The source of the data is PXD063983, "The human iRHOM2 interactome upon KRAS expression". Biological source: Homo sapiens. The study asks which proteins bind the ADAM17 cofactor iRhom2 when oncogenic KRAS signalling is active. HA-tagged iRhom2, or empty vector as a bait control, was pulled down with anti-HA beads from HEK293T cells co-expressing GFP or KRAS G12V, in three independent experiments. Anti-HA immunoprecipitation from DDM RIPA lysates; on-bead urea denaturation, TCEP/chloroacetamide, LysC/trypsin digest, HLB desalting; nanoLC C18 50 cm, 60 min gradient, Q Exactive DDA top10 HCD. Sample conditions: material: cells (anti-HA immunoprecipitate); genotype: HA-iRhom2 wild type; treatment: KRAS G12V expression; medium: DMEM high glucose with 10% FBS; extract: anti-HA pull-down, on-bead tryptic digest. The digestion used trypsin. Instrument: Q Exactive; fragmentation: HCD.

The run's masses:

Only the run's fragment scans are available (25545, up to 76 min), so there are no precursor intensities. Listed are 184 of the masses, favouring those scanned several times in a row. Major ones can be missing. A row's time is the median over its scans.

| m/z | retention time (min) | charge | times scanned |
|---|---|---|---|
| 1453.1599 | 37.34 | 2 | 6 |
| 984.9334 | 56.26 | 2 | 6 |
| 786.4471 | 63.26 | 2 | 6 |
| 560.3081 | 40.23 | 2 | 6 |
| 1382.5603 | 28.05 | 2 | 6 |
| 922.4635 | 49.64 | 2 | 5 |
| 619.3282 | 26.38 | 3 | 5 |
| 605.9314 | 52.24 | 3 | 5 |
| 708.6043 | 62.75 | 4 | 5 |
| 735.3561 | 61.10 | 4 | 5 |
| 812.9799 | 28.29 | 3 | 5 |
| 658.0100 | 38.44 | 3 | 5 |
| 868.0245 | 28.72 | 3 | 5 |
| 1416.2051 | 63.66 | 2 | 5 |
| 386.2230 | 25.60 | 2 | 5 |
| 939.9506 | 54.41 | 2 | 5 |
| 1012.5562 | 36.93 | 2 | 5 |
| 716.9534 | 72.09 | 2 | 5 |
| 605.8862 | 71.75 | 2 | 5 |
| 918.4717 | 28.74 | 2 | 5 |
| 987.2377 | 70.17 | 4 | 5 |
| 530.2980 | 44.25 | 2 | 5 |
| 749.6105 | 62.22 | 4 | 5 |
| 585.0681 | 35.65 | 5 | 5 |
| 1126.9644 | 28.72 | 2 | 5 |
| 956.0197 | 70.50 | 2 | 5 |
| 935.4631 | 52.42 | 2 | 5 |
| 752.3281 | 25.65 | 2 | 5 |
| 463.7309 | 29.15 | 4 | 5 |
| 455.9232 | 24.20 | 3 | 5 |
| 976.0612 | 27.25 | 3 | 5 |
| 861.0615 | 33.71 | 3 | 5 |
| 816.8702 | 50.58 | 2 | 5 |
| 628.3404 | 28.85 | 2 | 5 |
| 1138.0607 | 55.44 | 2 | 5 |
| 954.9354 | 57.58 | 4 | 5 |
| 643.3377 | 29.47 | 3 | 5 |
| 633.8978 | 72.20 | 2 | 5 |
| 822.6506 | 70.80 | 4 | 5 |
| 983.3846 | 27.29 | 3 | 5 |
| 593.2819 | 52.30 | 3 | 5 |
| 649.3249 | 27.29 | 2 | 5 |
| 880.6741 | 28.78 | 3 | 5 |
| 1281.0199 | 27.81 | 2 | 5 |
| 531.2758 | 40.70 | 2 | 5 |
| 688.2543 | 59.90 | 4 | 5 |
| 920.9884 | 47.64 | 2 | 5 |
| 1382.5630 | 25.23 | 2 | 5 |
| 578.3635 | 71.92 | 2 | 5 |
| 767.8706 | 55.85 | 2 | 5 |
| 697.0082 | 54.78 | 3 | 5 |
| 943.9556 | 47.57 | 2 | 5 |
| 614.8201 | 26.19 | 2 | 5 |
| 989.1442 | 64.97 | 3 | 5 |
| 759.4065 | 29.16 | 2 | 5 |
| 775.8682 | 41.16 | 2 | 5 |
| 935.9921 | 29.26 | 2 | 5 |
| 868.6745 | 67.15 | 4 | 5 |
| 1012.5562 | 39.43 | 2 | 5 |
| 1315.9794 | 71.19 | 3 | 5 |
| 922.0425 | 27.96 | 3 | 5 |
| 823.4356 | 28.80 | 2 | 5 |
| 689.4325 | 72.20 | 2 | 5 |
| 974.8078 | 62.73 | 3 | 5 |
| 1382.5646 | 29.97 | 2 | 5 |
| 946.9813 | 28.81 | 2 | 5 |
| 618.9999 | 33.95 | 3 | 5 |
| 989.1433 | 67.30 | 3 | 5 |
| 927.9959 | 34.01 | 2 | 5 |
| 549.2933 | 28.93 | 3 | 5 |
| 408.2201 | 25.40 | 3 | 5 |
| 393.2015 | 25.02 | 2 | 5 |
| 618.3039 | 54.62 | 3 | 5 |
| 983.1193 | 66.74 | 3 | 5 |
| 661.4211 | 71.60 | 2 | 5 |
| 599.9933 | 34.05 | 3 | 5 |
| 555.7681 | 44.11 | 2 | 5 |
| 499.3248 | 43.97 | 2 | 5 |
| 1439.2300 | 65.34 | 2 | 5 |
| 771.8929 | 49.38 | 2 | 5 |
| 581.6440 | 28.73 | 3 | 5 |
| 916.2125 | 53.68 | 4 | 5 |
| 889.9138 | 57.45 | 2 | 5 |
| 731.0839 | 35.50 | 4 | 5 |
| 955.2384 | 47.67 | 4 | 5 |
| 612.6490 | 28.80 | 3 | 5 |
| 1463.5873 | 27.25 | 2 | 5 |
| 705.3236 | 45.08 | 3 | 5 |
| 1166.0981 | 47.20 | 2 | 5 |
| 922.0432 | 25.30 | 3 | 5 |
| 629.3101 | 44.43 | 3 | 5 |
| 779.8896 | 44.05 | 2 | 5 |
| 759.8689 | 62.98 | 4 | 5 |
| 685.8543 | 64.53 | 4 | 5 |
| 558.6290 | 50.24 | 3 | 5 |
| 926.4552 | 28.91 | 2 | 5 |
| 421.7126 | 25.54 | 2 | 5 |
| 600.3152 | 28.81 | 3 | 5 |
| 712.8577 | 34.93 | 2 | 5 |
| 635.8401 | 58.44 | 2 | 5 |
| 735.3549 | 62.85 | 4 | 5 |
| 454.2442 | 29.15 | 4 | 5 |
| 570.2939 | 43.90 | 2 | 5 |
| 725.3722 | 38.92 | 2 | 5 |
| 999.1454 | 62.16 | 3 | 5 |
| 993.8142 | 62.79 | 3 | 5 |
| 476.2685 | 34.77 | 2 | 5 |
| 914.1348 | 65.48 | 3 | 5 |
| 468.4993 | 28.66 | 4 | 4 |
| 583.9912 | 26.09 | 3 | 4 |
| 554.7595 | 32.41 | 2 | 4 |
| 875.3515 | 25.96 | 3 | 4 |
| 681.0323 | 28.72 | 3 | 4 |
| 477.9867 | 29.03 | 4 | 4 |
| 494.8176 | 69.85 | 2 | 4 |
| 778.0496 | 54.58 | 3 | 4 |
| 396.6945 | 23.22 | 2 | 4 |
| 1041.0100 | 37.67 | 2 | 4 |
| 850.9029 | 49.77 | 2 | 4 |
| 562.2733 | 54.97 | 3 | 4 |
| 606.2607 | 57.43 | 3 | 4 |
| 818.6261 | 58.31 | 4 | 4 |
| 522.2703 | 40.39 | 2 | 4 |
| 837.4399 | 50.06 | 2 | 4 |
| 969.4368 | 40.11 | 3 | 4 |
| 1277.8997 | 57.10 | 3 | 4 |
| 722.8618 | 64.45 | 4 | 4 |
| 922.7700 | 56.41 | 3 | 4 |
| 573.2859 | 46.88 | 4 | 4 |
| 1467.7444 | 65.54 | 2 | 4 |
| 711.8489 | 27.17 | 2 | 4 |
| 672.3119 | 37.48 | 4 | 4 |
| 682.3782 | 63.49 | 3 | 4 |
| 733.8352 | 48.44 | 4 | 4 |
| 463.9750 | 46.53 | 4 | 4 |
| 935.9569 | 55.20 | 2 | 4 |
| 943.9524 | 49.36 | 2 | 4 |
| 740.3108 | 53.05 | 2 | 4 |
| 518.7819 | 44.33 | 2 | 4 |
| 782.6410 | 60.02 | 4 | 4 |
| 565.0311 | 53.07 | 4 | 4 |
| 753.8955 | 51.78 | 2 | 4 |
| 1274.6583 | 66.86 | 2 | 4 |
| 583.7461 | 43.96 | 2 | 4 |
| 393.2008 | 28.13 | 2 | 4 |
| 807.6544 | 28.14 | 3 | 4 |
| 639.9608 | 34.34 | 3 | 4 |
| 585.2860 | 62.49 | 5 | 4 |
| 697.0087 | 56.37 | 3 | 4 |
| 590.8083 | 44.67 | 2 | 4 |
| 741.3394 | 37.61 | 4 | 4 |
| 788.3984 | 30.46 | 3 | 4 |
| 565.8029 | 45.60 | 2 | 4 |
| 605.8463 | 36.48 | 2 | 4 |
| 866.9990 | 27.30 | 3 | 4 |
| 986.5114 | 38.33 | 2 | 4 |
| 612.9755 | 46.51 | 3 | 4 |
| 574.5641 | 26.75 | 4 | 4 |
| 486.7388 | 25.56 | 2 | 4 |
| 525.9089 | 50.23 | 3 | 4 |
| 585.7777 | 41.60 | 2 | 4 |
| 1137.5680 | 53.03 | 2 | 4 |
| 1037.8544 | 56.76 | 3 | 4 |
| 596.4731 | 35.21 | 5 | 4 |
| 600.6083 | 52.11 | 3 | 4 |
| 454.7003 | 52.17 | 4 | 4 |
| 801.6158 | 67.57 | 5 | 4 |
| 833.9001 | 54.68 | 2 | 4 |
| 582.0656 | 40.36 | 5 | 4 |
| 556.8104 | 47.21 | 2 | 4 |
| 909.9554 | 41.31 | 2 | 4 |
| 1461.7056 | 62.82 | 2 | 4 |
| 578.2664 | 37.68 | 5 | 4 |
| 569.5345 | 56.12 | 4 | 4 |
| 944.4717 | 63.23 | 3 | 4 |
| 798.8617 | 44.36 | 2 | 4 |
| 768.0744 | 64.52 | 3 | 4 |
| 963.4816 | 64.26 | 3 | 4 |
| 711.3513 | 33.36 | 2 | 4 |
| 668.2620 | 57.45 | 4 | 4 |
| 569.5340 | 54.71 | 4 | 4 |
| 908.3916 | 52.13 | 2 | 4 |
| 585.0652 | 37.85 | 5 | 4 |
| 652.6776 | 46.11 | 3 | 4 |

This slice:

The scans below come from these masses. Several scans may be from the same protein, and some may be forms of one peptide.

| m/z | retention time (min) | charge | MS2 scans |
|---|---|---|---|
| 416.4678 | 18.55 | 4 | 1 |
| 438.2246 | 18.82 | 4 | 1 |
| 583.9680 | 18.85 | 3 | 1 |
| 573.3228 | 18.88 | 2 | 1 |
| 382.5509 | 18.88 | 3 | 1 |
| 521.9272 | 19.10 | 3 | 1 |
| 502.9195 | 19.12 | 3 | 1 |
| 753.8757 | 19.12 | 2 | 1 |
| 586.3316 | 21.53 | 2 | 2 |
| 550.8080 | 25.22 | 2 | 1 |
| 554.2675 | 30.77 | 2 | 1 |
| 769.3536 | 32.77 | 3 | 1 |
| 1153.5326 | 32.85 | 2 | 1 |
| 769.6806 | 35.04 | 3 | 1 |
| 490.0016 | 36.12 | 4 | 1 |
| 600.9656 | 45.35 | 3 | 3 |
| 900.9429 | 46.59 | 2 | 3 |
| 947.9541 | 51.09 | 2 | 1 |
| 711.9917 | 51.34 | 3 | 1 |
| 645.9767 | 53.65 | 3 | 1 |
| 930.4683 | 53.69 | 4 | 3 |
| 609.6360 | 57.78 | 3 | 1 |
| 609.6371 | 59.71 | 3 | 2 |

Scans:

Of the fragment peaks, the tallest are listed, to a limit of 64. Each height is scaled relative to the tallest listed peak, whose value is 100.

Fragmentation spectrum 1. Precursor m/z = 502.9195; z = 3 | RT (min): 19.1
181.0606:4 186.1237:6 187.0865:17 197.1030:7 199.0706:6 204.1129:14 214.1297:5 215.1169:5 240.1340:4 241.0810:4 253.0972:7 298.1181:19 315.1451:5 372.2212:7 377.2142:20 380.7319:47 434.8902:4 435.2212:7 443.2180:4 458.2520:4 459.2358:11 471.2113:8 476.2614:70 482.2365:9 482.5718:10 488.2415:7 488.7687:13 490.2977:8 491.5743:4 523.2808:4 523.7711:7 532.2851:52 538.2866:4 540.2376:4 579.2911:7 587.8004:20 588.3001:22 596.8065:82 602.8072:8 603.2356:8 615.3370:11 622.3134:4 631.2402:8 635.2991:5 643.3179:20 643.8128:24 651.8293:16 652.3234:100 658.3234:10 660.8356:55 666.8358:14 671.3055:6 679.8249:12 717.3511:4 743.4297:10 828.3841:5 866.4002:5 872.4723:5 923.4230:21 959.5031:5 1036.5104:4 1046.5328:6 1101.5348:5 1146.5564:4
What each peak is: 476.2614: y4; 380.7319: y6(2+) +KR; 488.7687: y8(2+) +SE; 532.2851: y9(2+) +S; 596.8065: y10(2+) +E; 660.8356: y11(2+) +Q; 315.1451: b2 +WQ; 458.2520: y4-18; 459.2358: y4-17; 615.3370: y5-17; 743.4297: y6-17; 372.2212: y6-17(2+); 872.4723: y7-17; 959.5031: y8-17; 1046.5328: y9-17; 523.2808: y9-18(2+); 523.7711: y9-17(2+); 587.8004: y10-18(2+); 651.8293: y11-18(2+); 652.3234: y11-17(2+); 298.1181: b2-17; 588.3001: y10-18(2+) isotope
Best hit: WQESSEKRPGFR [firm, 99%]
Source protein: Inactive rhomboid protein 2 (RHBDF2, Q6PJF5)

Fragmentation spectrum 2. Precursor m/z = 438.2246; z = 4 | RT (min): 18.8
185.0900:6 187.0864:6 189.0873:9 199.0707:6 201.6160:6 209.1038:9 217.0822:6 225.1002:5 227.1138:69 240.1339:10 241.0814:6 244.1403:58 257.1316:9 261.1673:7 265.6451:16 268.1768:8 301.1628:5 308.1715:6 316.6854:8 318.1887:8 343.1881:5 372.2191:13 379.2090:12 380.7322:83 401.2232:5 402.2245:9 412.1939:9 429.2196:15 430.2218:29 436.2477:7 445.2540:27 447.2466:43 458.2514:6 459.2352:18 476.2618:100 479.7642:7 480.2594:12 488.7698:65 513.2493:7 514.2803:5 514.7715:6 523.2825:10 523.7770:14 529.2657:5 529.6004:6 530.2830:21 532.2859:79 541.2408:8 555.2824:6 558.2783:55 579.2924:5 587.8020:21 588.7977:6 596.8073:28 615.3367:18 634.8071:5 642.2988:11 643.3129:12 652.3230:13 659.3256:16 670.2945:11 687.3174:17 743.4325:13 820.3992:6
Relative to scan 1, this peptide measures about 243.13 Da heavier. Shared peaks include that scan's y4, y6(2+), y8(2+), y9(2+) and y10(2+). Shifted by that mass: that scan's b2 to 558.2783 (b4 here).
What each peak is: 379.2090: y3 +GFR; 476.2618: y4 +P; 316.6854: y5(2+) +R; 380.7322: y6(2+) +K; 445.2540: y7(2+) +E; 488.7698: y8(2+) +S; 532.2859: y9(2+) +S; 596.8073: y10(2+) +E; 244.1403: b2 +SR; 430.2218: b3 +W; 558.2783: b4 +Q; 687.3174: b5 +E; 458.2514: y4-18; 459.2352: y4-17; 615.3367: y5-17; 308.1715: y5-17(2+); 743.4325: y6-17; 372.2191: y6-17(2+); 436.2477: y7-18(2+); 479.7642: y8-18(2+); 480.2594: y8-17(2+); 523.2825: y9-18(2+); 523.7770: y9-17(2+); 587.8020: y10-18(2+); 652.3230: y11-17(2+); 227.1138: b2-17; 670.2945: b5-17; 402.2245: a3; 530.2830: a4; 659.3256: a5; 189.0873: internal ES-28; 199.0707: internal ES-18; 217.0822: internal ES; 343.1881: internal RW
Best hit: SRWQESSEKRPGFR [firm, 99%]
Source protein: Inactive rhomboid protein 2 (RHBDF2, Q6PJF5)

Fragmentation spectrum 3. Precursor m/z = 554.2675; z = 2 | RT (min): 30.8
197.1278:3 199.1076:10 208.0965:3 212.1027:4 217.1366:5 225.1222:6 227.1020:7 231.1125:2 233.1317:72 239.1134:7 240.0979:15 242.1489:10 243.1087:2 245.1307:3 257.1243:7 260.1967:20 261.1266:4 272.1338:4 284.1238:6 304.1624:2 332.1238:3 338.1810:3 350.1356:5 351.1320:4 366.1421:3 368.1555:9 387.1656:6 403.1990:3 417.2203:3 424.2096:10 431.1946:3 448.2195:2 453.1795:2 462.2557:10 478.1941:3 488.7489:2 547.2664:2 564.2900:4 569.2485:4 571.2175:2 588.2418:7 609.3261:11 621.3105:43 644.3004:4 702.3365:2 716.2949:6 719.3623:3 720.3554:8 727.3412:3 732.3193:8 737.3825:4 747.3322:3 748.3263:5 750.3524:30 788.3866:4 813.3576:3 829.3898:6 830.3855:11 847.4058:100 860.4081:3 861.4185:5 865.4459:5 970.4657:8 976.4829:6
What each peak is: 417.2203: y3 +QNR; 564.2900: y4 +F; 621.3105: y5 +G; 750.3524: y6 +E; 847.4058: y7 +P; 424.2096: y7(2+); 261.1266: b2 +M[Oxidation]L; 272.1338: y2-17; 547.2664: y4-17; 829.3898: y7-18; 830.3855: y7-17; 197.1278: b2-64; 233.1317: a2; 199.1076: internal PE-28; 227.1020: internal PE; 243.1087: internal QN; 284.1238: internal PEG; 431.1946: internal PEGF
Best hit: M[Oxidation]LPEGFQNR [firm, 99%]
Source protein: Inactive rhomboid protein 2 (RHBDF2, Q6PJF5)

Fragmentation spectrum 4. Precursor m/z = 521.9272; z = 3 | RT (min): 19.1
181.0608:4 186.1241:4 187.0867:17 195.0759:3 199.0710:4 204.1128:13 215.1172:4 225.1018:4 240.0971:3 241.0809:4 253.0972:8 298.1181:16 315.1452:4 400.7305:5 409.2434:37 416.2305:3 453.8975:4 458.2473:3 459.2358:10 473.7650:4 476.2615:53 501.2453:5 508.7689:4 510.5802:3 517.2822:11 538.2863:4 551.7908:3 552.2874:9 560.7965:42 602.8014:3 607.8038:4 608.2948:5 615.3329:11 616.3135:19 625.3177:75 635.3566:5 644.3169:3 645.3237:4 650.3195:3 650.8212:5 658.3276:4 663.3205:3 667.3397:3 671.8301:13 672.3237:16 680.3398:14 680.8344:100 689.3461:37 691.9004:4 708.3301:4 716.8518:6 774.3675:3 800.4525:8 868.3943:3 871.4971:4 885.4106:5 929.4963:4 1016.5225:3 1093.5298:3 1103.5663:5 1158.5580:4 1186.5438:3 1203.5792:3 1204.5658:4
Compared with scan 1, the neutral mass is about 57.02 Da heavier. Recurring here: that scan's b2 and y4. Shifted by that mass, divided by the ion's charge: scan 1's y6(2+) to 409.2434, y8(2+) to 517.2822, y9(2+) to 560.7965, y10(2+) to 625.3177, y11(2+) to 689.3461.
What each peak is: 476.2615: y4; 409.2434: y6(2+) +K[Carbamidomethyl]R; 473.7650: y7(2+) +E; 517.2822: y8(2+) +S; 560.7965: y9(2+) +S; 625.3177: y10(2+) +E; 689.3461: y11(2+) +Q; 315.1452: b2 +WQ; 458.2473: y4-18; 459.2358: y4-17; 615.3329: y5-17; 800.4525: y6-17; 400.7305: y6-17(2+); 929.4963: y7-17; 1016.5225: y8-17; 508.7689: y8-17(2+); 1103.5663: y9-17; 551.7908: y9-18(2+); 552.2874: y9-17(2+); 616.3135: y10-18(2+); 680.3398: y11-18(2+); 680.8344: y11-17(2+); 298.1181: b2-17
Best hit: WQESSEK[Carbamidomethyl]RPGFR [fair, 75%] / none of these [speculative, 25%]
Source protein: Inactive rhomboid protein 2 (RHBDF2, Q6PJF5), if the peptide is right

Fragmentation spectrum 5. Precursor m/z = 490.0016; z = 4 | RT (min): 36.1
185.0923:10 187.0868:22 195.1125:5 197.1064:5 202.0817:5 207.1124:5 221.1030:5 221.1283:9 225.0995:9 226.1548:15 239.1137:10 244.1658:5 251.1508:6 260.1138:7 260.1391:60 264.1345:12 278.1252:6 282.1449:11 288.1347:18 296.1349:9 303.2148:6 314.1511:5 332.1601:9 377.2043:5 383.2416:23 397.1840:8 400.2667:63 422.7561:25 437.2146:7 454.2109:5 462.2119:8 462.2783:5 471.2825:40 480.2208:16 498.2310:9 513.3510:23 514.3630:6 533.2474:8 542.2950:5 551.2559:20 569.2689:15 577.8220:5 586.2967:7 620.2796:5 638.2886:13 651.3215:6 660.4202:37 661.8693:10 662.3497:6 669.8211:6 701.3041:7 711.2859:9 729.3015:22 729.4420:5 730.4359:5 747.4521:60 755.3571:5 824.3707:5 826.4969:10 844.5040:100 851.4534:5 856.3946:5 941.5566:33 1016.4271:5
What each peak is: 303.2148: y2 +KR; 400.2667: y3 +P; 513.3510: y4 +L; 660.4202: y5 +F; 747.4521: y6 +S; 844.5040: y7 +P; 422.7561: y7(2+); 941.5566: y8 +P; 471.2825: y8(2+); 288.1347: b2 +TW; 856.3946: b8; 1016.4271: b9 +C[Carbamidomethyl]; 383.2416: y3-17; 729.4420: y6-18; 826.4969: y7-18; 462.2783: y8-18(2+); 542.2950: y9-18(2+); 260.1391: a2; 185.0923: internal PS; 195.1125: internal PP; 225.0995: internal AH[Oxidation]; 226.1548: internal PK; 264.1345: internal PPS-18; 282.1449: internal PPS; 296.1349: internal AAH[Oxidation]; 314.1511: internal PSF-18; 332.1601: internal PSF; 397.1840: internal AAH[Oxidation]T
Best hit: TWAAH[Oxidation]TTAC[Carbamidomethyl]PPSFLPKR [tentative, 55%] / TW[Oxidation]AAHTTAC[Carbamidomethyl]PPSFLPKR [speculative, 10%] / none of these [speculative, 35%]
Source protein: Inactive rhomboid protein 2 (RHBDF2, Q6PJF5), if the peptide is right

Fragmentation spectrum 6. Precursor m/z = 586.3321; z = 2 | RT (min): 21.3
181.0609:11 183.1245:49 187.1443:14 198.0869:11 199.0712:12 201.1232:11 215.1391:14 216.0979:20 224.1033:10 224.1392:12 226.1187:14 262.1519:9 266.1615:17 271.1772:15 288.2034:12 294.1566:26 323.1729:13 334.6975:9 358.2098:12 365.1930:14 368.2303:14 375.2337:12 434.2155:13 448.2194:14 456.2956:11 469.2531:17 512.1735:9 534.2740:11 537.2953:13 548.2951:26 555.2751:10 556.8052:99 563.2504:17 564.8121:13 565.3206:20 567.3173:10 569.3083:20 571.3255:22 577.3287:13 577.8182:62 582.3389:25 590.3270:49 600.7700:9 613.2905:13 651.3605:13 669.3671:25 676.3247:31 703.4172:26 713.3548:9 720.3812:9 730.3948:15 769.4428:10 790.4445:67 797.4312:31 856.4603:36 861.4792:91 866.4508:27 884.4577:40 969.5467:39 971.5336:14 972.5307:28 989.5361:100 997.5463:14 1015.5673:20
What each peak is: 288.2034: y2 +IR; 375.2337: y3 +S; 590.3270: y5 +SQ; 703.4172: y6 +L; 790.4445: y7 +S; 861.4792: y8 +A; 989.5361: y9 +Q; 183.1245: b1 +[Delta:H(2)C(2)]-R; 469.2531: b4 +QAS; 582.3389: b5 +L; 669.3671: b6 +S; 797.4312: b7 +Q; 884.4577: b8 +S; 997.5463: b9 +I; 271.1772: y2-17; 358.2098: y3-17; 971.5336: y9-18; 294.1566: b2-17; 365.1930: b3-17; 651.3605: b6-18; 866.4508: b8-18; 434.2155: b8-17(2+); 856.4603: a8; 969.5467: a9; 577.3287: p-18(2+); 577.8182: p-17(2+); 198.0869: internal SQ-18; 201.1232: internal SL; 216.0979: internal SQ
Best hit: [Delta:H(2)C(2)]-RQASLSQSIR [good, 90%]
Source protein: Inactive rhomboid protein 2 (RHBDF2, Q6PJF5)

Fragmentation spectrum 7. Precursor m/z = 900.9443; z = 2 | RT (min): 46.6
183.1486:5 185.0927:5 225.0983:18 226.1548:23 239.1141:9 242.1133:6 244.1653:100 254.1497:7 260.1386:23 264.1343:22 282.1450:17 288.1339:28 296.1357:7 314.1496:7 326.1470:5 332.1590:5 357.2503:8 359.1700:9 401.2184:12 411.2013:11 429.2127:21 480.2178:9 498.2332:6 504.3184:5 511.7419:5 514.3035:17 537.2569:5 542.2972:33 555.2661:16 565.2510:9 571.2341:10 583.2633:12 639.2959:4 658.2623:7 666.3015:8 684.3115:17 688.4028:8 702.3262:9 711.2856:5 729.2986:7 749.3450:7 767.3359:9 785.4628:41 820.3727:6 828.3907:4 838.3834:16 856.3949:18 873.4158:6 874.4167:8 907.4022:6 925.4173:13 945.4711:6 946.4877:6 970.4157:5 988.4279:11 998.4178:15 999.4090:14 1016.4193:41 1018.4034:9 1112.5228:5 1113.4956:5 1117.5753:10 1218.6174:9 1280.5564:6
What each peak is: 244.1653: y2 +PK; 357.2503: y3 +L; 504.3184: y4 +F; 688.4028: y6 +PS; 785.4628: y7 +P; 1117.5753: y10 +TAC[Carbamidomethyl]; 1218.6174: y11 +T; 288.1339: b2 +TW; 359.1700: b3 +A; 583.2633: b5 +AH[Oxidation]; 684.3115: b6 +T; 856.3949: b8 +TA; 1016.4193: b9 +C[Carbamidomethyl]; 226.1548: y2-18; 565.2510: b5-18; 666.3015: b6-18; 838.3834: b8-18; 998.4178: b9-18; 260.1386: a2; 555.2661: a5; 988.4279: a9; 185.0927: internal PS; 225.0983: internal AH[Oxidation]; 264.1343: internal PPS-18; 282.1450: internal PPS; 296.1357: internal AAH[Oxidation]; 314.1496: internal PSF-18; 326.1470: internal AH[Oxidation]T; 332.1590: internal PSF; 429.2127: internal PPSF; 542.2972: internal PPSFL
Best hit: TWAAH[Oxidation]TTAC[Carbamidomethyl]PPSFLPK [fair, 75%] / none of these [speculative, 25%]
Source protein: Inactive rhomboid protein 2 (RHBDF2, Q6PJF5), if the peptide is right

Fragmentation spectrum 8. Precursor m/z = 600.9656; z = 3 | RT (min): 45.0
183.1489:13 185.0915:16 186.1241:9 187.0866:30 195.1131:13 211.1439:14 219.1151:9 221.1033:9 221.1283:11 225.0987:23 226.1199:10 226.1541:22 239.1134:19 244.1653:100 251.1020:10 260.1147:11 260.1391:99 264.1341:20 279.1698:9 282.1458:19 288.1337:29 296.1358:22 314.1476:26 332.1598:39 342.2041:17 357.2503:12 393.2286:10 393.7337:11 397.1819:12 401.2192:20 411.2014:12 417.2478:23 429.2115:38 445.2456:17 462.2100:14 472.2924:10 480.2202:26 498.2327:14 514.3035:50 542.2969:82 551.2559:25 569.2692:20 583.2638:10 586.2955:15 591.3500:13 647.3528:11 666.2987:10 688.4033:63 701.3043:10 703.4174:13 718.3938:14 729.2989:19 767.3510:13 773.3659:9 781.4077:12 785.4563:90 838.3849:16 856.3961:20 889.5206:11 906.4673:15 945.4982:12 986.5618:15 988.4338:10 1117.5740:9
What each peak is: 244.1653: y2 +PK; 357.2503: y3 +L; 591.3500: y5 +SF; 688.4033: y6 +P; 785.4563: y7 +P; 393.2286: y7(2+); 1117.5740: y10 +TAC[Carbamidomethyl]; 288.1337: b2 +TW; 583.2638: b5 +AAH[Oxidation]; 856.3961: b8 +TTA; 226.1541: y2-18; 666.2987: b6-18; 767.3510: b7-18; 838.3849: b8-18; 260.1391: a2; 264.1341: internal PPS-18; 282.1458: internal PPS; 296.1358: internal AAH[Oxidation]; 314.1476: internal PSF-18; 332.1598: internal PSF; 397.1819: internal AAH[Oxidation]T; 429.2115: internal PPSF; 445.2456: internal PSFL; 542.2969: internal PPSFL
Best hit: TWAAH[Oxidation]TTAC[Carbamidomethyl]PPSFLPK [tentative, 55%] / TW[Oxidation]AAHTTAC[Carbamidomethyl]PPSFLPK [speculative, 15%] / none of these [speculative, 30%]
Source protein: Inactive rhomboid protein 2 (RHBDF2, Q6PJF5), if the peptide is right

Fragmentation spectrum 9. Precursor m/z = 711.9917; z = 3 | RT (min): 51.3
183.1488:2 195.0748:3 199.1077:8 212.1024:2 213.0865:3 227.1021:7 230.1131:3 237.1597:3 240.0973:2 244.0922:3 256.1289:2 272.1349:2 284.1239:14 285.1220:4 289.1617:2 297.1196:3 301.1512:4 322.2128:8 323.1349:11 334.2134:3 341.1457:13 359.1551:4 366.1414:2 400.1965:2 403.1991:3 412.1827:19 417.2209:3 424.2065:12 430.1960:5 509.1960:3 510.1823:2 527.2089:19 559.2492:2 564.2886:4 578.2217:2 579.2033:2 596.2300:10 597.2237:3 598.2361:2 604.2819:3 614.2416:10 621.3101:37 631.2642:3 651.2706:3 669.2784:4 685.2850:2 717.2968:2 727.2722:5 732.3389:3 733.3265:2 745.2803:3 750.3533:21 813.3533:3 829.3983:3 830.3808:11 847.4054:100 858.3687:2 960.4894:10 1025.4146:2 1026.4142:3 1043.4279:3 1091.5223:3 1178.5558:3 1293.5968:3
Relative to scan 3, this peptide measures about 1026.43 Da heavier. Recurring here: scan 3's y3, y4, y5, y6, y7 and y7(2+).
What each peak is: 289.1617: y2 +NR; 417.2209: y3 +Q; 564.2886: y4 +F; 621.3101: y5 +G; 750.3533: y6 +E; 847.4054: y7 +P; 424.2065: y7(2+); 960.4894: y8 +L; 1091.5223: y9 +M; 1178.5558: y10 +S; 1293.5968: y11 +D; 359.1551: b3 +ETQ; 430.1960: b4 +A; 1043.4279: b10; 272.1349: y2-17; 400.1965: y3-17; 604.2819: y5-17; 732.3389: y6-18; 733.3265: y6-17; 829.3983: y7-18; 830.3808: y7-17; 213.0865: b2-18; 341.1457: b3-18; 412.1827: b4-18; 1025.4146: b10-18; 199.1077: internal PE-28; 212.1024: internal TQ-18; 227.1021: internal PE; 230.1131: internal TQ; 244.0922: internal QD; 284.1239: internal PGE; 301.1512: internal TQA; 527.2089: internal PGEQD; 559.2492: internal PEGFQ; 614.2416: internal PGEQDS
Best hit: ETQAPGEQDSMLPEGFQNR [firm, 99%]
Source protein: Inactive rhomboid protein 2 (RHBDF2, Q6PJF5)

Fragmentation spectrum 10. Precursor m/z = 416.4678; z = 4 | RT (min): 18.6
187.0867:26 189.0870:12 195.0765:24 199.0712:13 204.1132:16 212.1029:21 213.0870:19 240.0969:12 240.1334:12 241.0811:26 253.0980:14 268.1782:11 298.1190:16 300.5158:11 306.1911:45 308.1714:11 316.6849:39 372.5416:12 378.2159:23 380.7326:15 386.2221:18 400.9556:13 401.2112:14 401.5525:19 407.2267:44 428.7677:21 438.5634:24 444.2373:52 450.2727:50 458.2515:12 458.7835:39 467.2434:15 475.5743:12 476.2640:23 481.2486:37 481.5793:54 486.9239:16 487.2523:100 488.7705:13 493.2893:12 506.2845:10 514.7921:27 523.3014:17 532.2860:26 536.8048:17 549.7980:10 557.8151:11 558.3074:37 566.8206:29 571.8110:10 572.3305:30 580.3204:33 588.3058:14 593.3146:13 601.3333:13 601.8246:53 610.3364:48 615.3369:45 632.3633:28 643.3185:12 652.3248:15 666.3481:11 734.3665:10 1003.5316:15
Relative to scan 1, this peptide measures about 156.11 Da heavier. Shifted by that mass, divided by the ion's charge: that scan's y4 to 632.3633 (y5 here), y6(2+) to 458.7835 (y7(2+) here), y8(2+) to 566.8206 (y9(2+) here), y9(2+) to 610.3364 (y10(2+) here).
What each peak is: 632.3633: y5; 316.6849: y5(2+); 458.7835: y7(2+) +KR; 306.1911: y7(3+); 523.3014: y8(2+) +E; 566.8206: y9(2+) +S; 378.2159: y9(3+); 610.3364: y10(2+) +S; 407.2267: y10(3+); 615.3369: y5-17; 308.1714: y5-17(2+); 386.2221: y6-17(2+); 450.2727: y7-17(2+); 514.7921: y8-17(2+); 557.8151: y9-18(2+); 558.3074: y9-17(2+); 601.3333: y10-18(2+); 601.8246: y10-17(2+); 666.3481: y11-17(2+); 298.1190: b2-17; 458.2515: internal RPGF
Best hit: WQESSEKRPGFRR [good, 90%]
Source protein: Inactive rhomboid protein 2 (RHBDF2, Q6PJF5)

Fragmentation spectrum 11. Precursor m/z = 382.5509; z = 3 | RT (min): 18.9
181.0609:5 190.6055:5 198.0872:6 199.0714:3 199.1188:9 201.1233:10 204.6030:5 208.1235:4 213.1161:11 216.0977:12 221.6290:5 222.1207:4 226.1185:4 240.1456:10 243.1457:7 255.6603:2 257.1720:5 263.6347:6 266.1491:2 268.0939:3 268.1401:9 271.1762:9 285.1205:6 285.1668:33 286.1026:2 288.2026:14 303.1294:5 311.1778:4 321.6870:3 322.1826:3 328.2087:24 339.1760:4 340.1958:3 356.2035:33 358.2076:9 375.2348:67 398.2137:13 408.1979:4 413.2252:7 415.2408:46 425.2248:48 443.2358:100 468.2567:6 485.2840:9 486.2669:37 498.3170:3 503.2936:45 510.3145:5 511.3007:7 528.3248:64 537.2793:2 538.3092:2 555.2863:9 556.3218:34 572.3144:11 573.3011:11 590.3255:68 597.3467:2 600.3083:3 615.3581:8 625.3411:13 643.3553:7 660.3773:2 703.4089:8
Relative to scan 6, the neutral mass is about 26.02 Da lighter. The peaks in common include scan 6's y2, y3, y5 and y6. Moved by the same mass: that scan's b4 to 443.2358, b5 to 556.3218, b6 to 643.3553.
What each peak is: 288.2026: y2 +IR; 375.2348: y3 +S; 503.2936: y4 +Q; 590.3255: y5 +S; 703.4089: y6 +L; 285.1668: b2 +RQ; 356.2035: b3 +A; 443.2358: b4 +S; 222.1207: b4(2+); 556.3218: b5 +L; 643.3553: b6 +S; 322.1826: b6(2+); 486.2669: b9(2+) +QSI; 271.1762: y2-17; 358.2076: y3-17; 485.2840: y4-18; 243.1457: y4-18(2+); 572.3144: y5-18; 573.3011: y5-17; 268.1401: b2-17; 339.1760: b3-17; 425.2248: b4-18; 213.1161: b4-18(2+); 538.3092: b5-18; 625.3411: b6-18; 257.1720: a2; 328.2087: a3; 415.2408: a4; 528.3248: a5; 615.3581: a6; 198.0872: internal SQ-18; 201.1233: internal SL; 216.0977: internal SQ; 285.1205: internal SQS-18; 303.1294: internal SQS
Best hit: RQASLSQSIR [firm, 99%]
Source protein: Inactive rhomboid protein 2 (RHBDF2, Q6PJF5)

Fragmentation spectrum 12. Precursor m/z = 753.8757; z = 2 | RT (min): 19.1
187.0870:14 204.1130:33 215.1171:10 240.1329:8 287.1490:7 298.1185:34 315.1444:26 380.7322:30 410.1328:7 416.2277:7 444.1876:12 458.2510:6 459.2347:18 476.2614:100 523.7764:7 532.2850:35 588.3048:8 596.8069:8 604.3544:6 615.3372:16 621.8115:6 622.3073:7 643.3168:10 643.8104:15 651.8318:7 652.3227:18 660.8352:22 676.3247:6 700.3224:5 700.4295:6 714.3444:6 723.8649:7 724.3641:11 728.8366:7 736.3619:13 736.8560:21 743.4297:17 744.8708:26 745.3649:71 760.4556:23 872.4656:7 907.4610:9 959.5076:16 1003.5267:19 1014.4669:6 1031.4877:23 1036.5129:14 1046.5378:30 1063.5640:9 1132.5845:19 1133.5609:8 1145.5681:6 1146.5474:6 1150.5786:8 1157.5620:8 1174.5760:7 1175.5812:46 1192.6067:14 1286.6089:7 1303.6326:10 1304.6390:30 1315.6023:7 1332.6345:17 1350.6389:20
Same neutral mass as scan 1, at another charge and at about the same time. The peaks in common include that scan's b2, y4, y6(2+), y9(2+), y10(2+) and y11(2+).
What each peak is: 476.2614: y4; 760.4556: y6 +KR; 380.7322: y6(2+); 1063.5640: y9 +SSE; 532.2850: y9(2+); 1192.6067: y10 +E; 596.8069: y10(2+); 660.8352: y11(2+) +Q; 315.1444: b2 +WQ; 444.1876: b3 +E; 1031.4877: b8; 1332.6345: b11 +PGF; 458.2510: y4-18; 459.2347: y4-17; 615.3372: y5-17; 743.4297: y6-17; 872.4656: y7-17; 959.5076: y8-17; 1046.5378: y9-17; 523.7764: y9-17(2+); 1175.5812: y10-17; 1303.6326: y11-17; 651.8318: y11-18(2+); 652.3227: y11-17(2+); 298.1185: b2-17; 1014.4669: b8-17; 1315.6023: b11-17; 287.1490: a2; 1304.6390: a11; 744.8708: p-18(2+); 745.3649: p-17(2+)
Best hit: WQESSEKRPGFR [firm, 99%]
Source protein: Inactive rhomboid protein 2 (RHBDF2, Q6PJF5)

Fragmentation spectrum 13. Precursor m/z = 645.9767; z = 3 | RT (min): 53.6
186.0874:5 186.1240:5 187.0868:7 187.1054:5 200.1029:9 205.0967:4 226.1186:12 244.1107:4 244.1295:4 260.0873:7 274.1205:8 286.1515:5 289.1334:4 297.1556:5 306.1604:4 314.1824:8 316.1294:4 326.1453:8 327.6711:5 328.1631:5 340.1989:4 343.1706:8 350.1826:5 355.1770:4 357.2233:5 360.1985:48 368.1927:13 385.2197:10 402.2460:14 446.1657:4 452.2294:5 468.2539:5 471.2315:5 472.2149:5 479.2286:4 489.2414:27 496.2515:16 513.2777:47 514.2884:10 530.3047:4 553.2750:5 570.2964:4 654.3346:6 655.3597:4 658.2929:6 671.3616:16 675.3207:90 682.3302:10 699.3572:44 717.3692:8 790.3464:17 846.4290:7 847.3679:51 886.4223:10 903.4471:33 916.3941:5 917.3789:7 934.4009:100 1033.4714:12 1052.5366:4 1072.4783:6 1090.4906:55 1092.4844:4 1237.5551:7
What each peak is: 360.1985: y3 +GQR; 489.2414: y4 +E; 675.3207: y5 +W; 790.3464: y6 +D; 847.3679: y7 +G; 934.4009: y8 +S; 1033.4714: y9 +V; 1090.4906: y10 +G; 1237.5551: y11 +F; 186.1240: b1 +[Carbamidomethyl]-K; 314.1824: b3 +GA; 385.2197: b4 +A; 513.2777: b5 +Q; 699.3572: b6 +W; 350.1826: b6(2+); 846.4290: b7 +F; 903.4471: b8 +G; 452.2294: b8(2+); 286.1515: y2-17; 343.1706: y3-17; 471.2315: y4-18; 472.2149: y4-17; 658.2929: y5-17; 916.3941: y8-18; 917.3789: y8-17; 1072.4783: y10-18; 226.1186: b2-17; 297.1556: b3-17; 368.1927: b4-17; 496.2515: b5-17; 682.3302: b6-17; 886.4223: b8-17; 357.2233: a4; 671.3616: a6; 186.0874: internal GQ; 200.1029: internal AQ; 205.0967: internal FG; 244.1295: internal GVS; 260.0873: internal SGD; 316.1294: internal WE; 328.1631: internal GAAQ; 446.1657: internal SGDW
Best hit: [Carbamidomethyl]-KGAAQWFGVSGDWEGQR [fair, 65%] / K[Carbamidomethyl]GAAQWFGVSGDWEGQR [speculative, 10%] / none of these [speculative, 25%]
Source protein: Inactive rhomboid protein 2 (RHBDF2, Q6PJF5), if the peptide is right

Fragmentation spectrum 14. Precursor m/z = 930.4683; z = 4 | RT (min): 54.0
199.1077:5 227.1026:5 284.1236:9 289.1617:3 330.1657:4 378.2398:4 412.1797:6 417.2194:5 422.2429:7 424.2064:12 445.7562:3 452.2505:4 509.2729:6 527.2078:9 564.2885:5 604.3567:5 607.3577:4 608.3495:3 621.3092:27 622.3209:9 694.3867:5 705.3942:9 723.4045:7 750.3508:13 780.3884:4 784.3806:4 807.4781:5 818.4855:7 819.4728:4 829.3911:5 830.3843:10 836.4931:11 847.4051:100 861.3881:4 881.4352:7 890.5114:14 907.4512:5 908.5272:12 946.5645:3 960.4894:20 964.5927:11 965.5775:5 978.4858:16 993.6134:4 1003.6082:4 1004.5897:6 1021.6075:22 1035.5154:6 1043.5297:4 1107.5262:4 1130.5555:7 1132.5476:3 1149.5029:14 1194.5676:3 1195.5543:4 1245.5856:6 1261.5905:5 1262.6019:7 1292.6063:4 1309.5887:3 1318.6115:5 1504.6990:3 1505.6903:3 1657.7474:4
What each peak is: 289.1617: y2 +NR; 417.2194: y3 +Q; 564.2885: y4 +F; 621.3092: y5 +G; 750.3508: y6 +E; 847.4051: y7 +P; 424.2064: y7(2+); 960.4894: y8 +L; 1107.5262: y9 +M[Oxidation]; 1194.5676: y10 +S; 1309.5887: y11 +D; 607.3577: b5; 694.3867: b6 +S; 807.4781: b7 +I; 908.5272: b8 +T; 1021.6075: b9 +I; 608.3495: b11(2+) +PP; 829.3911: y7-18; 830.3843: y7-17; 1043.5297: y9-64; 1130.5555: y10-64; 1245.5856: y11-64; 1504.6990: y27-17(2+); 890.5114: b8-18; 445.7562: b8-18(2+); 1004.5897: b9-17; 993.6134: a9; 199.1077: internal PE-28; 227.1026: internal PE; 284.1236: internal PGE; 412.1797: internal PGEQ; 422.2429: internal PPNL; 452.2505: internal PPEK; 509.2729: internal PPNLS; 527.2078: internal PGEQD
Best hit: [Carbamidomethyl]-KPPNLSITIPPPEKETQAPGEQDSM[Oxidation]LPEGFQNR [tentative, 45%] / K[Carbamidomethyl]PPNLSITIPPPEKETQAPGEQDSM[Oxidation]LPEGFQNR [speculative, 25%] / none of these [speculative, 30%]
Source protein: Inactive rhomboid protein 2 (RHBDF2, Q6PJF5), if the peptide is right

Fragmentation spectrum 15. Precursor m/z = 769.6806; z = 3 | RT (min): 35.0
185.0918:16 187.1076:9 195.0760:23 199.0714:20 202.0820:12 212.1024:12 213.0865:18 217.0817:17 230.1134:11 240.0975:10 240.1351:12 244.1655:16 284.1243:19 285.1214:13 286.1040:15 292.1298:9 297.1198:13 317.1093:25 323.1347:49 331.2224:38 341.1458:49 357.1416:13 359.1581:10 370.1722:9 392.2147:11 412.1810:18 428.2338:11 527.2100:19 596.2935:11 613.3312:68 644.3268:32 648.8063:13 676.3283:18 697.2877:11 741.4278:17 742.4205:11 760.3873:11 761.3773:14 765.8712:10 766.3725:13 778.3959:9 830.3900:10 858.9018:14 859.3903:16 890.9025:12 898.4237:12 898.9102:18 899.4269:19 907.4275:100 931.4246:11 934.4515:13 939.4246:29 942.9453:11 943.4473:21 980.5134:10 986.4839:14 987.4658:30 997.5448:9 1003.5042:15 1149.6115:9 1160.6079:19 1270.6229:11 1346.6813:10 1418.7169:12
What each peak is: 331.2224: y2 +RR; 778.3959: y6; 907.4275: y7 +E; 676.3283: y11(2+); 890.9025: y15(2+); 939.4246: y16(2+) +P; 359.1581: b3 +ETQ; 761.3773: y6-17; 986.4839: y8-18; 987.4658: y8-17; 644.3268: y11-64(2+); 858.9018: y15-64(2+); 213.0865: b2-18; 341.1458: b3-18; 412.1810: b4-18; 284.1243: internal PGE; 527.2100: internal PGEQD
Best hit: ETQAPGEQDSM[Oxidation]LPEGFQN[Deamidated]RR [good, 85%] / none of these [speculative, 15%]
Source protein: Inactive rhomboid protein 2 (RHBDF2, Q6PJF5)

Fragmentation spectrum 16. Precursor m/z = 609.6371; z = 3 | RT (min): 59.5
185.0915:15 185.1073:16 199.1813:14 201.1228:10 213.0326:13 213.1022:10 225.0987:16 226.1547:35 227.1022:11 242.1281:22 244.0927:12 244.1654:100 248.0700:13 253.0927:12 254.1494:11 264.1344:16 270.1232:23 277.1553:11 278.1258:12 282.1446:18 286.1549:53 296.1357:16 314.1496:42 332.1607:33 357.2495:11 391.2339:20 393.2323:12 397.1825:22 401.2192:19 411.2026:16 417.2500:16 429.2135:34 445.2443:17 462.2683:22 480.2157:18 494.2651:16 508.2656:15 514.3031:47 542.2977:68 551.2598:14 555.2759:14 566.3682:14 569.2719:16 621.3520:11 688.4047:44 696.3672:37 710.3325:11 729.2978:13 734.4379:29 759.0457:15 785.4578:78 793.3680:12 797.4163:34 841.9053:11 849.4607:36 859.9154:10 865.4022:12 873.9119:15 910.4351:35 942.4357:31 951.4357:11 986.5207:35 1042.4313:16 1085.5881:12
What each peak is: 244.1654: y2 +PK; 357.2495: y3 +L; 688.4047: y6 +PSF; 785.4578: y7 +P; 393.2323: y7(2+); 710.3325: b6; 1042.4313: b9 +TAC[Carbamidomethyl]; 226.1547: y2-18; 296.1357: b5-18(2+); 793.3680: b7-18; 397.1825: b7-18(2+); 264.1344: internal PPS-18; 282.1446: internal PPS; 314.1496: internal PSF-18; 332.1607: internal PSF; 411.2026: internal AHTT; 429.2135: internal PPSF; 445.2443: internal PSFL; 542.2977: internal PPSFL
Best hit: [Acetyl]-TWAAHTTAC[Carbamidomethyl]PPSFLPK [speculative, 35%] / none of these [fair, 65%]
Source protein: Inactive rhomboid protein 2 (RHBDF2, Q6PJF5), if the peptide is right

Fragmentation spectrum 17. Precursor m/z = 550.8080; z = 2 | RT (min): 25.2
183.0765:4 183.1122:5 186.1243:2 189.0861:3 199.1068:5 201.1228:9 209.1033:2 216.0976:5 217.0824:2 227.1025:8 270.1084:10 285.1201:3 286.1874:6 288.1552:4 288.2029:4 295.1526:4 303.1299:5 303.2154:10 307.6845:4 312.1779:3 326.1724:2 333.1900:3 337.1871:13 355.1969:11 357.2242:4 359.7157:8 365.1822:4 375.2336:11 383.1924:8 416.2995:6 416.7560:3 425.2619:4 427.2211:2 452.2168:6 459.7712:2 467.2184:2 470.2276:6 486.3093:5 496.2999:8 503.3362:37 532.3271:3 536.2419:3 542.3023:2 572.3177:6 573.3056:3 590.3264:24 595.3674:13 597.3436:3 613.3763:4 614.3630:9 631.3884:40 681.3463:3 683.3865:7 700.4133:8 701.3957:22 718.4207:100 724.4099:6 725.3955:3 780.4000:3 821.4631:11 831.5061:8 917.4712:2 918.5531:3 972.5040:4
What each peak is: 303.2154: y2 +RK; 416.2995: y3 +I; 503.3362: y4 +S; 631.3884: y5 +Q; 718.4207: y6 +S; 359.7157: y6(2+); 831.5061: y7 +L; 459.7712: y8(2+) +S; 183.0765: b2 +[Gln->pyro-Glu]-QA; 270.1084: b3 +S; 383.1924: b4 +L; 470.2276: b5 +S; 286.1874: y2-17; 486.3093: y4-17; 613.3763: y5-18; 614.3630: y5-17; 307.6845: y5-17(2+); 700.4133: y6-18; 701.3957: y6-17; 365.1822: b4-18; 452.2168: b5-18; 780.4000: b8-18; 355.1969: a4; 183.1122: internal SL-18; 201.1228: internal SL; 216.0976: internal SQ; 285.1201: internal SQS-18; 288.1552: internal SLS; 303.1299: internal SQS; 357.2242: internal SIR
Best hit: [Gln->pyro-Glu]-QASLSQSIRK [firm, 99%]
Source protein: Inactive rhomboid protein 2 (RHBDF2, Q6PJF5)

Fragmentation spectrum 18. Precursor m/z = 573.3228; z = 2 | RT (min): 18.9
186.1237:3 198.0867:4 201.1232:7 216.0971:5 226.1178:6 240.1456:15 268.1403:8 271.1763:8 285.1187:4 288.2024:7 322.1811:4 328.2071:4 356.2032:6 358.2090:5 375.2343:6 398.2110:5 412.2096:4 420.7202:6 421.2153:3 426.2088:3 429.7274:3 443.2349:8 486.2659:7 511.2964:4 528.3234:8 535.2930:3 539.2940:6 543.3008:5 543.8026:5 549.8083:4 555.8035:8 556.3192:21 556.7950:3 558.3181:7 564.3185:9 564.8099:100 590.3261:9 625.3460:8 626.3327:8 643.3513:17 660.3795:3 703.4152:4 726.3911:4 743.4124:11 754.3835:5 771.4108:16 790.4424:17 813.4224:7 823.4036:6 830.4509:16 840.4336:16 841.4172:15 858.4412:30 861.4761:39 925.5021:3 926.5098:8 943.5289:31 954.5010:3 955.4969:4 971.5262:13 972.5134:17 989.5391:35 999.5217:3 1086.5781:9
The same neutral mass as scan 11, at another charge and at about the same time. The peaks in common include that scan's b5, b6, b6(2+), b9(2+), y2, y3, y5 and y6.
What each peak is: 288.2024: y2 +IR; 375.2343: y3 +S; 590.3261: y5 +SQ; 703.4152: y6 +L; 790.4424: y7 +S; 861.4761: y8 +A; 989.5391: y9 +Q; 356.2032: b3 +RQA; 443.2349: b4 +S; 556.3192: b5 +L; 643.3513: b6 +S; 322.1811: b6(2+); 771.4108: b7 +Q; 858.4412: b8 +S; 429.7274: b8(2+); 971.5262: b9 +I; 486.2659: b9(2+); 271.1763: y2-17; 358.2090: y3-17; 972.5134: y9-17; 268.1403: b2-17; 426.2088: b4-17; 539.2940: b5-17; 625.3460: b6-18; 754.3835: b7-17; 840.4336: b8-18; 841.4172: b8-17; 420.7202: b8-18(2+); 421.2153: b8-17(2+); 954.5010: b9-17; 328.2071: a3; 528.3234: a5; 743.4124: a7; 830.4509: a8; 943.5289: a9; 564.3185: p-18(2+); 564.8099: p-17(2+); 198.0867: internal SQ-18; 201.1232: internal SL; 216.0971: internal SQ
Best hit: RQASLSQSIR [firm, 99%]
Source protein: Inactive rhomboid protein 2 (RHBDF2, Q6PJF5)

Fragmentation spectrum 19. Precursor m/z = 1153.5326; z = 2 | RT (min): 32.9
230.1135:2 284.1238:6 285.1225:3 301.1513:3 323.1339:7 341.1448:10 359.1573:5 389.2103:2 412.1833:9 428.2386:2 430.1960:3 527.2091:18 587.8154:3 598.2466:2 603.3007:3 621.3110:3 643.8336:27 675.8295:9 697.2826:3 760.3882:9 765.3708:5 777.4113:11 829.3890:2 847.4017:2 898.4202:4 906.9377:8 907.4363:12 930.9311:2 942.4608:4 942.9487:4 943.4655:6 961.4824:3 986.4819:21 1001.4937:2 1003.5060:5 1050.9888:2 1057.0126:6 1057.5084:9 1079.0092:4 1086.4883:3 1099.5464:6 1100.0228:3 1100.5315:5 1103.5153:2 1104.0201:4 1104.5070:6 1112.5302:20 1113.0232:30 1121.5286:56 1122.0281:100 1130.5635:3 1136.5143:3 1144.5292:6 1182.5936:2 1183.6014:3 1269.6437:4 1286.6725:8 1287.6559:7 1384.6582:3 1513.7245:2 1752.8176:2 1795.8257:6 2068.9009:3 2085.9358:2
Relative to scan 15, this peptide measures about 0.97 Da lighter. The peaks in common include scan 15's b3. Moved by the same mass, divided by the ion's charge: that scan's y6 to 777.4113, y11(2+) to 675.8295.
What each peak is: 777.4113: y6; 1003.5060: y8 +PE; 675.8295: y11(2+) +SM[Oxidation]L; 359.1573: b3 +ETQ; 430.1960: b4 +A; 428.2386: y3-17; 760.3882: y6-17; 986.4819: y8-17; 1099.5464: y9-17; 643.8336: y11-64(2+); 341.1448: b3-18; 412.1833: b4-18; 1121.5286: p-64(2+); 1144.5292: p-18(2+); 1122.0281: p-64(2+) isotope
Best hit: ETQAPGEQDSM[Oxidation]LPEGFQNRR [good, 90%]
Source protein: Inactive rhomboid protein 2 (RHBDF2, Q6PJF5)

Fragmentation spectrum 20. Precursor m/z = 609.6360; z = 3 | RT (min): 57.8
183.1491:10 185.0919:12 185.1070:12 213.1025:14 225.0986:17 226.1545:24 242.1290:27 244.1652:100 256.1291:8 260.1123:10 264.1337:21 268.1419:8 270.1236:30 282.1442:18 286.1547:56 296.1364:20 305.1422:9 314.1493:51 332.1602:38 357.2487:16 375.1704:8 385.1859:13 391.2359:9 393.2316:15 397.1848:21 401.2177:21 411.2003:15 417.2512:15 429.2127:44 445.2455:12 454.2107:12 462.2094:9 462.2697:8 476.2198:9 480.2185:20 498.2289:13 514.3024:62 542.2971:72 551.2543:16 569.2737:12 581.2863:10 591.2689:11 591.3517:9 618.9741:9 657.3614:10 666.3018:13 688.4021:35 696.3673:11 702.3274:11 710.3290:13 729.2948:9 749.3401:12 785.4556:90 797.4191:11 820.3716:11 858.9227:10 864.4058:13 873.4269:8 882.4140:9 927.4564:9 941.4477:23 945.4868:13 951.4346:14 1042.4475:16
What each peak is: 244.1652: y2 +PK; 357.2487: y3 +L; 591.3517: y5 +SF; 688.4021: y6 +P; 785.4556: y7 +P; 393.2316: y7(2+); 945.4868: y8 +C[Carbamidomethyl]; 305.1422: b5(2+); 710.3290: b6 +T; 882.4140: b8 +TA; 1042.4475: b9 +C[Carbamidomethyl]; 226.1545: y2-18; 454.2107: b4-18; 591.2689: b5-18; 296.1364: b5-18(2+); 397.1848: b7-18(2+); 864.4058: b8-18; 264.1337: internal PPS-18; 282.1442: internal PPS; 314.1493: internal PSF-18; 332.1602: internal PSF; 411.2003: internal AHTT; 429.2127: internal PPSF; 445.2455: internal PSFL; 542.2971: internal PPSFL
Best hit: [Acetyl]-TWAAHTTAC[Carbamidomethyl]PPSFLPK [fair, 65%] / none of these [speculative, 35%]
Source protein: Inactive rhomboid protein 2 (RHBDF2, Q6PJF5), if the peptide is right

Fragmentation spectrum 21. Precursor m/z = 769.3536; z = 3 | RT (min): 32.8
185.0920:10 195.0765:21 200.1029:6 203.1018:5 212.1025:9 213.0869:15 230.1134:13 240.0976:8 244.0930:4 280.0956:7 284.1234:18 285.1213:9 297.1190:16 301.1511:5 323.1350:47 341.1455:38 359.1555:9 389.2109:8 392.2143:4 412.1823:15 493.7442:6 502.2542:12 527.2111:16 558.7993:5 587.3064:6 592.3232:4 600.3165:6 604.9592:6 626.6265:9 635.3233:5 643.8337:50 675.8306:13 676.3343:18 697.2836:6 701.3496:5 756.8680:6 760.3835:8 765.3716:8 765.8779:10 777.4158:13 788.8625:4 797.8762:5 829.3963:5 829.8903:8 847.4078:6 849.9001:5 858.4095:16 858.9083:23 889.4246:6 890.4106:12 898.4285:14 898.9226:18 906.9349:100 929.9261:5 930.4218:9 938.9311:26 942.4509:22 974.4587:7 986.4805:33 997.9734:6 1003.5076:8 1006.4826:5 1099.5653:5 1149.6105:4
The same neutral mass as scan 19, in a different charge state and at about the same time. Shared peaks include scan 19's b3, y6, y8 and y11(2+).
What each peak is: 777.4158: y6; 389.2109: y6(2+); 1003.5076: y8 +PE; 502.2542: y8(2+); 558.7993: y9(2+) +L; 675.8306: y11(2+) +SM[Oxidation]; 890.4106: y15(2+); 938.9311: y16(2+) +P; 974.4587: y17(2+) +A; 359.1555: b3 +ETQ; 760.3835: y6-17; 889.4246: y7-17; 986.4805: y8-17; 493.7442: y8-17(2+); 1099.5653: y9-17; 643.8337: y11-64(2+); 788.8625: y13-17(2+); 858.4095: y15-64(2+); 906.9349: y16-64(2+); 929.9261: y16-18(2+); 930.4218: y16-17(2+); 942.4509: y17-64(2+); 213.0869: b2-18; 341.1455: b3-18; 412.1823: b4-18; 203.1018: a2; 284.1234: internal PGE; 301.1511: internal TQA; 527.2111: internal PGEQD; 676.3343: y11(2+) isotope; 858.9083: y15-64(2+) isotope
Best hit: ETQAPGEQDSM[Oxidation]LPEGFQNRR [good, 90%]
Source protein: Inactive rhomboid protein 2 (RHBDF2, Q6PJF5)

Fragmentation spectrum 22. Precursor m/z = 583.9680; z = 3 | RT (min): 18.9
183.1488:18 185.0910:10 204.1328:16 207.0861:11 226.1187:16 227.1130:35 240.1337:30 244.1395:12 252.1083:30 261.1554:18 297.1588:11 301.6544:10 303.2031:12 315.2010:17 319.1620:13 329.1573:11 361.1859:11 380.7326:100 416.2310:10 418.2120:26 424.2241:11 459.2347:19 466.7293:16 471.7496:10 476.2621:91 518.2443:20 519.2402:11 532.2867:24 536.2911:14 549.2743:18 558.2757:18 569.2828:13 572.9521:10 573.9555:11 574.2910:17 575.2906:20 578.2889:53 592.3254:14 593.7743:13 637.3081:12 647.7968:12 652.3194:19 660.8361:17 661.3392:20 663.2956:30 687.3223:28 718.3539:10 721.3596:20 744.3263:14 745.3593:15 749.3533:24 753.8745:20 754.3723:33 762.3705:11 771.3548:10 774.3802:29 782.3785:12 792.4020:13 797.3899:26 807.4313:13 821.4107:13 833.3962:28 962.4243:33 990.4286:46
The same neutral mass as scan 2, in a different charge state and at about the same time. The peaks in common include scan 2's b2, b4, b5, y4, y6(2+) and y9(2+).
What each peak is: 476.2621: y4; 380.7326: y6(2+) +KR; 532.2867: y9(2+) +SSE; 660.8361: y11(2+) +QE; 753.8745: y12(2+) +W; 244.1395: b2 +SR; 558.2757: b4 +WQ; 687.3223: b5 +E; 990.4286: b8 +SSE; 459.2347: y4-17; 652.3194: y11-17(2+); 745.3593: y12-17(2+); 227.1130: b2-17; 578.2889: p-17(3+); 661.3392: y11(2+) isotope; 754.3723: y12(2+) isotope
Best hit: SRWQESSEKRPGFR [good, 90%]
Source protein: Inactive rhomboid protein 2 (RHBDF2, Q6PJF5)

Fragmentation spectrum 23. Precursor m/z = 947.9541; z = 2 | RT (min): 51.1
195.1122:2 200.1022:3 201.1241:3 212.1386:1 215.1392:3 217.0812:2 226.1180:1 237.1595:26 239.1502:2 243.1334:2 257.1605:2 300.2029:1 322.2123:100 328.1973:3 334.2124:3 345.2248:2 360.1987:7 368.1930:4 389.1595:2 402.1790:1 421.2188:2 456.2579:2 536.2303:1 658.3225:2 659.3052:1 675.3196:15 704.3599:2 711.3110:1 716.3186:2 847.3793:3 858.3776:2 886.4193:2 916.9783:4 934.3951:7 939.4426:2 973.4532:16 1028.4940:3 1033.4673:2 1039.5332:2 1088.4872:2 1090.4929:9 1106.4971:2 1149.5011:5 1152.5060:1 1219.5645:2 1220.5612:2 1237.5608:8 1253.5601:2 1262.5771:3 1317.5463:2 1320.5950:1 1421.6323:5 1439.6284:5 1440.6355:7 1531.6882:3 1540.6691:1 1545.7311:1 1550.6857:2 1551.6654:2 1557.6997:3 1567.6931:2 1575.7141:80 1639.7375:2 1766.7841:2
What each peak is: 360.1987: y3 +GQR; 675.3196: y5 +WE; 847.3793: y7 +GD; 934.3951: y8 +S; 1033.4673: y9 +V; 1090.4929: y10 +G; 1237.5608: y11 +F; 1439.6284: y12 +W[Oxidation]; 1567.6931: y13 +Q; 1766.7841: y16 +GAA; 257.1605: b3 +KGA; 328.1973: b4 +A; 456.2579: b5 +Q; 658.3225: b6 +W[Oxidation]; 1220.5612: b12; 1219.5645: y11-18; 1421.6323: y12-18; 711.3110: y12-18(2+); 1550.6857: y13-17; 239.1502: b3-18; 300.2029: a4; 939.4426: p-17(2+); 200.1022: internal AQ; 402.1790: internal AQW[Oxidation]; 1440.6355: y12 isotope
Best hit: KGAAQW[Oxidation]FGVSGDWEGQR [good, 90%]
Source protein: Inactive rhomboid protein 2 (RHBDF2, Q6PJF5)

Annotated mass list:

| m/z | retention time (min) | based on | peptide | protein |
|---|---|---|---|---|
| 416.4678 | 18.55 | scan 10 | WQESSEKRPGFRR | RHBDF2 |
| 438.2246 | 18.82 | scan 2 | SRWQESSEKRPGFR | RHBDF2 |
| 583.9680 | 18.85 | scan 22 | SRWQESSEKRPGFR | RHBDF2 |
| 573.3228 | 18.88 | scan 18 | RQASLSQSIR | RHBDF2 |
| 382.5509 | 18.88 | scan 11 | RQASLSQSIR | RHBDF2 |
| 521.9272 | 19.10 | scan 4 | WQESSEK[Carbamidomethyl]RPGFR (uncertain) | RHBDF2, if the peptide is right |
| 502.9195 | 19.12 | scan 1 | WQESSEKRPGFR | RHBDF2 |
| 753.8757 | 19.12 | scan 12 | WQESSEKRPGFR | RHBDF2 |
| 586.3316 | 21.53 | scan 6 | [Delta:H(2)C(2)]-RQASLSQSIR | RHBDF2 |
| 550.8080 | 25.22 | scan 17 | [Gln->pyro-Glu]-QASLSQSIRK | RHBDF2 |
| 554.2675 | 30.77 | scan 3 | M[Oxidation]LPEGFQNR | RHBDF2 |
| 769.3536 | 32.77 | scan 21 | ETQAPGEQDSM[Oxidation]LPEGFQNRR | RHBDF2 |
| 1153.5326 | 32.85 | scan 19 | ETQAPGEQDSM[Oxidation]LPEGFQNRR | RHBDF2 |
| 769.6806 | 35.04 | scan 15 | ETQAPGEQDSM[Oxidation]LPEGFQN[Deamidated]RR | RHBDF2 |
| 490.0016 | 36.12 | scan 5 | TWAAH[Oxidation]TTAC[Carbamidomethyl]PPSFLPKR (uncertain) | RHBDF2, if the peptide is right |
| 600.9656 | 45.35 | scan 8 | TWAAH[Oxidation]TTAC[Carbamidomethyl]PPSFLPK (uncertain) | RHBDF2, if the peptide is right |
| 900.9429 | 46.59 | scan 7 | TWAAH[Oxidation]TTAC[Carbamidomethyl]PPSFLPK (uncertain) | RHBDF2, if the peptide is right |
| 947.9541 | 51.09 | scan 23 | KGAAQW[Oxidation]FGVSGDWEGQR | RHBDF2 |
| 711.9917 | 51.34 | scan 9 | ETQAPGEQDSMLPEGFQNR | RHBDF2 |
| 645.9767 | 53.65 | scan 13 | [Carbamidomethyl]-KGAAQWFGVSGDWEGQR (uncertain) | RHBDF2, if the peptide is right |
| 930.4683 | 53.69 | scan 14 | [Carbamidomethyl]-KPPNLSITIPPPEKETQAPGEQDSM[Oxidation]LPEGFQNR (only a guess) | RHBDF2, if the peptide is right |
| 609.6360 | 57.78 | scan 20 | [Acetyl]-TWAAHTTAC[Carbamidomethyl]PPSFLPK (uncertain) | RHBDF2, if the peptide is right |
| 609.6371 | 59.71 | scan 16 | [Acetyl]-TWAAHTTAC[Carbamidomethyl]PPSFLPK (only a guess) | RHBDF2, if the peptide is right |

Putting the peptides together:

- Scans 1, 2, 3, 6, 9, 10, 11, 12, 15, 17, 18, 19, 21, 22 and 23: 9 peptides of Inactive rhomboid protein 2 (RHBDF2, Q6PJF5). These scans cover residues 37-56 and 96-136 of its 856 residues. Scans 4, 5, 7, 8, 13, 14, 16 and 20 may belong here too.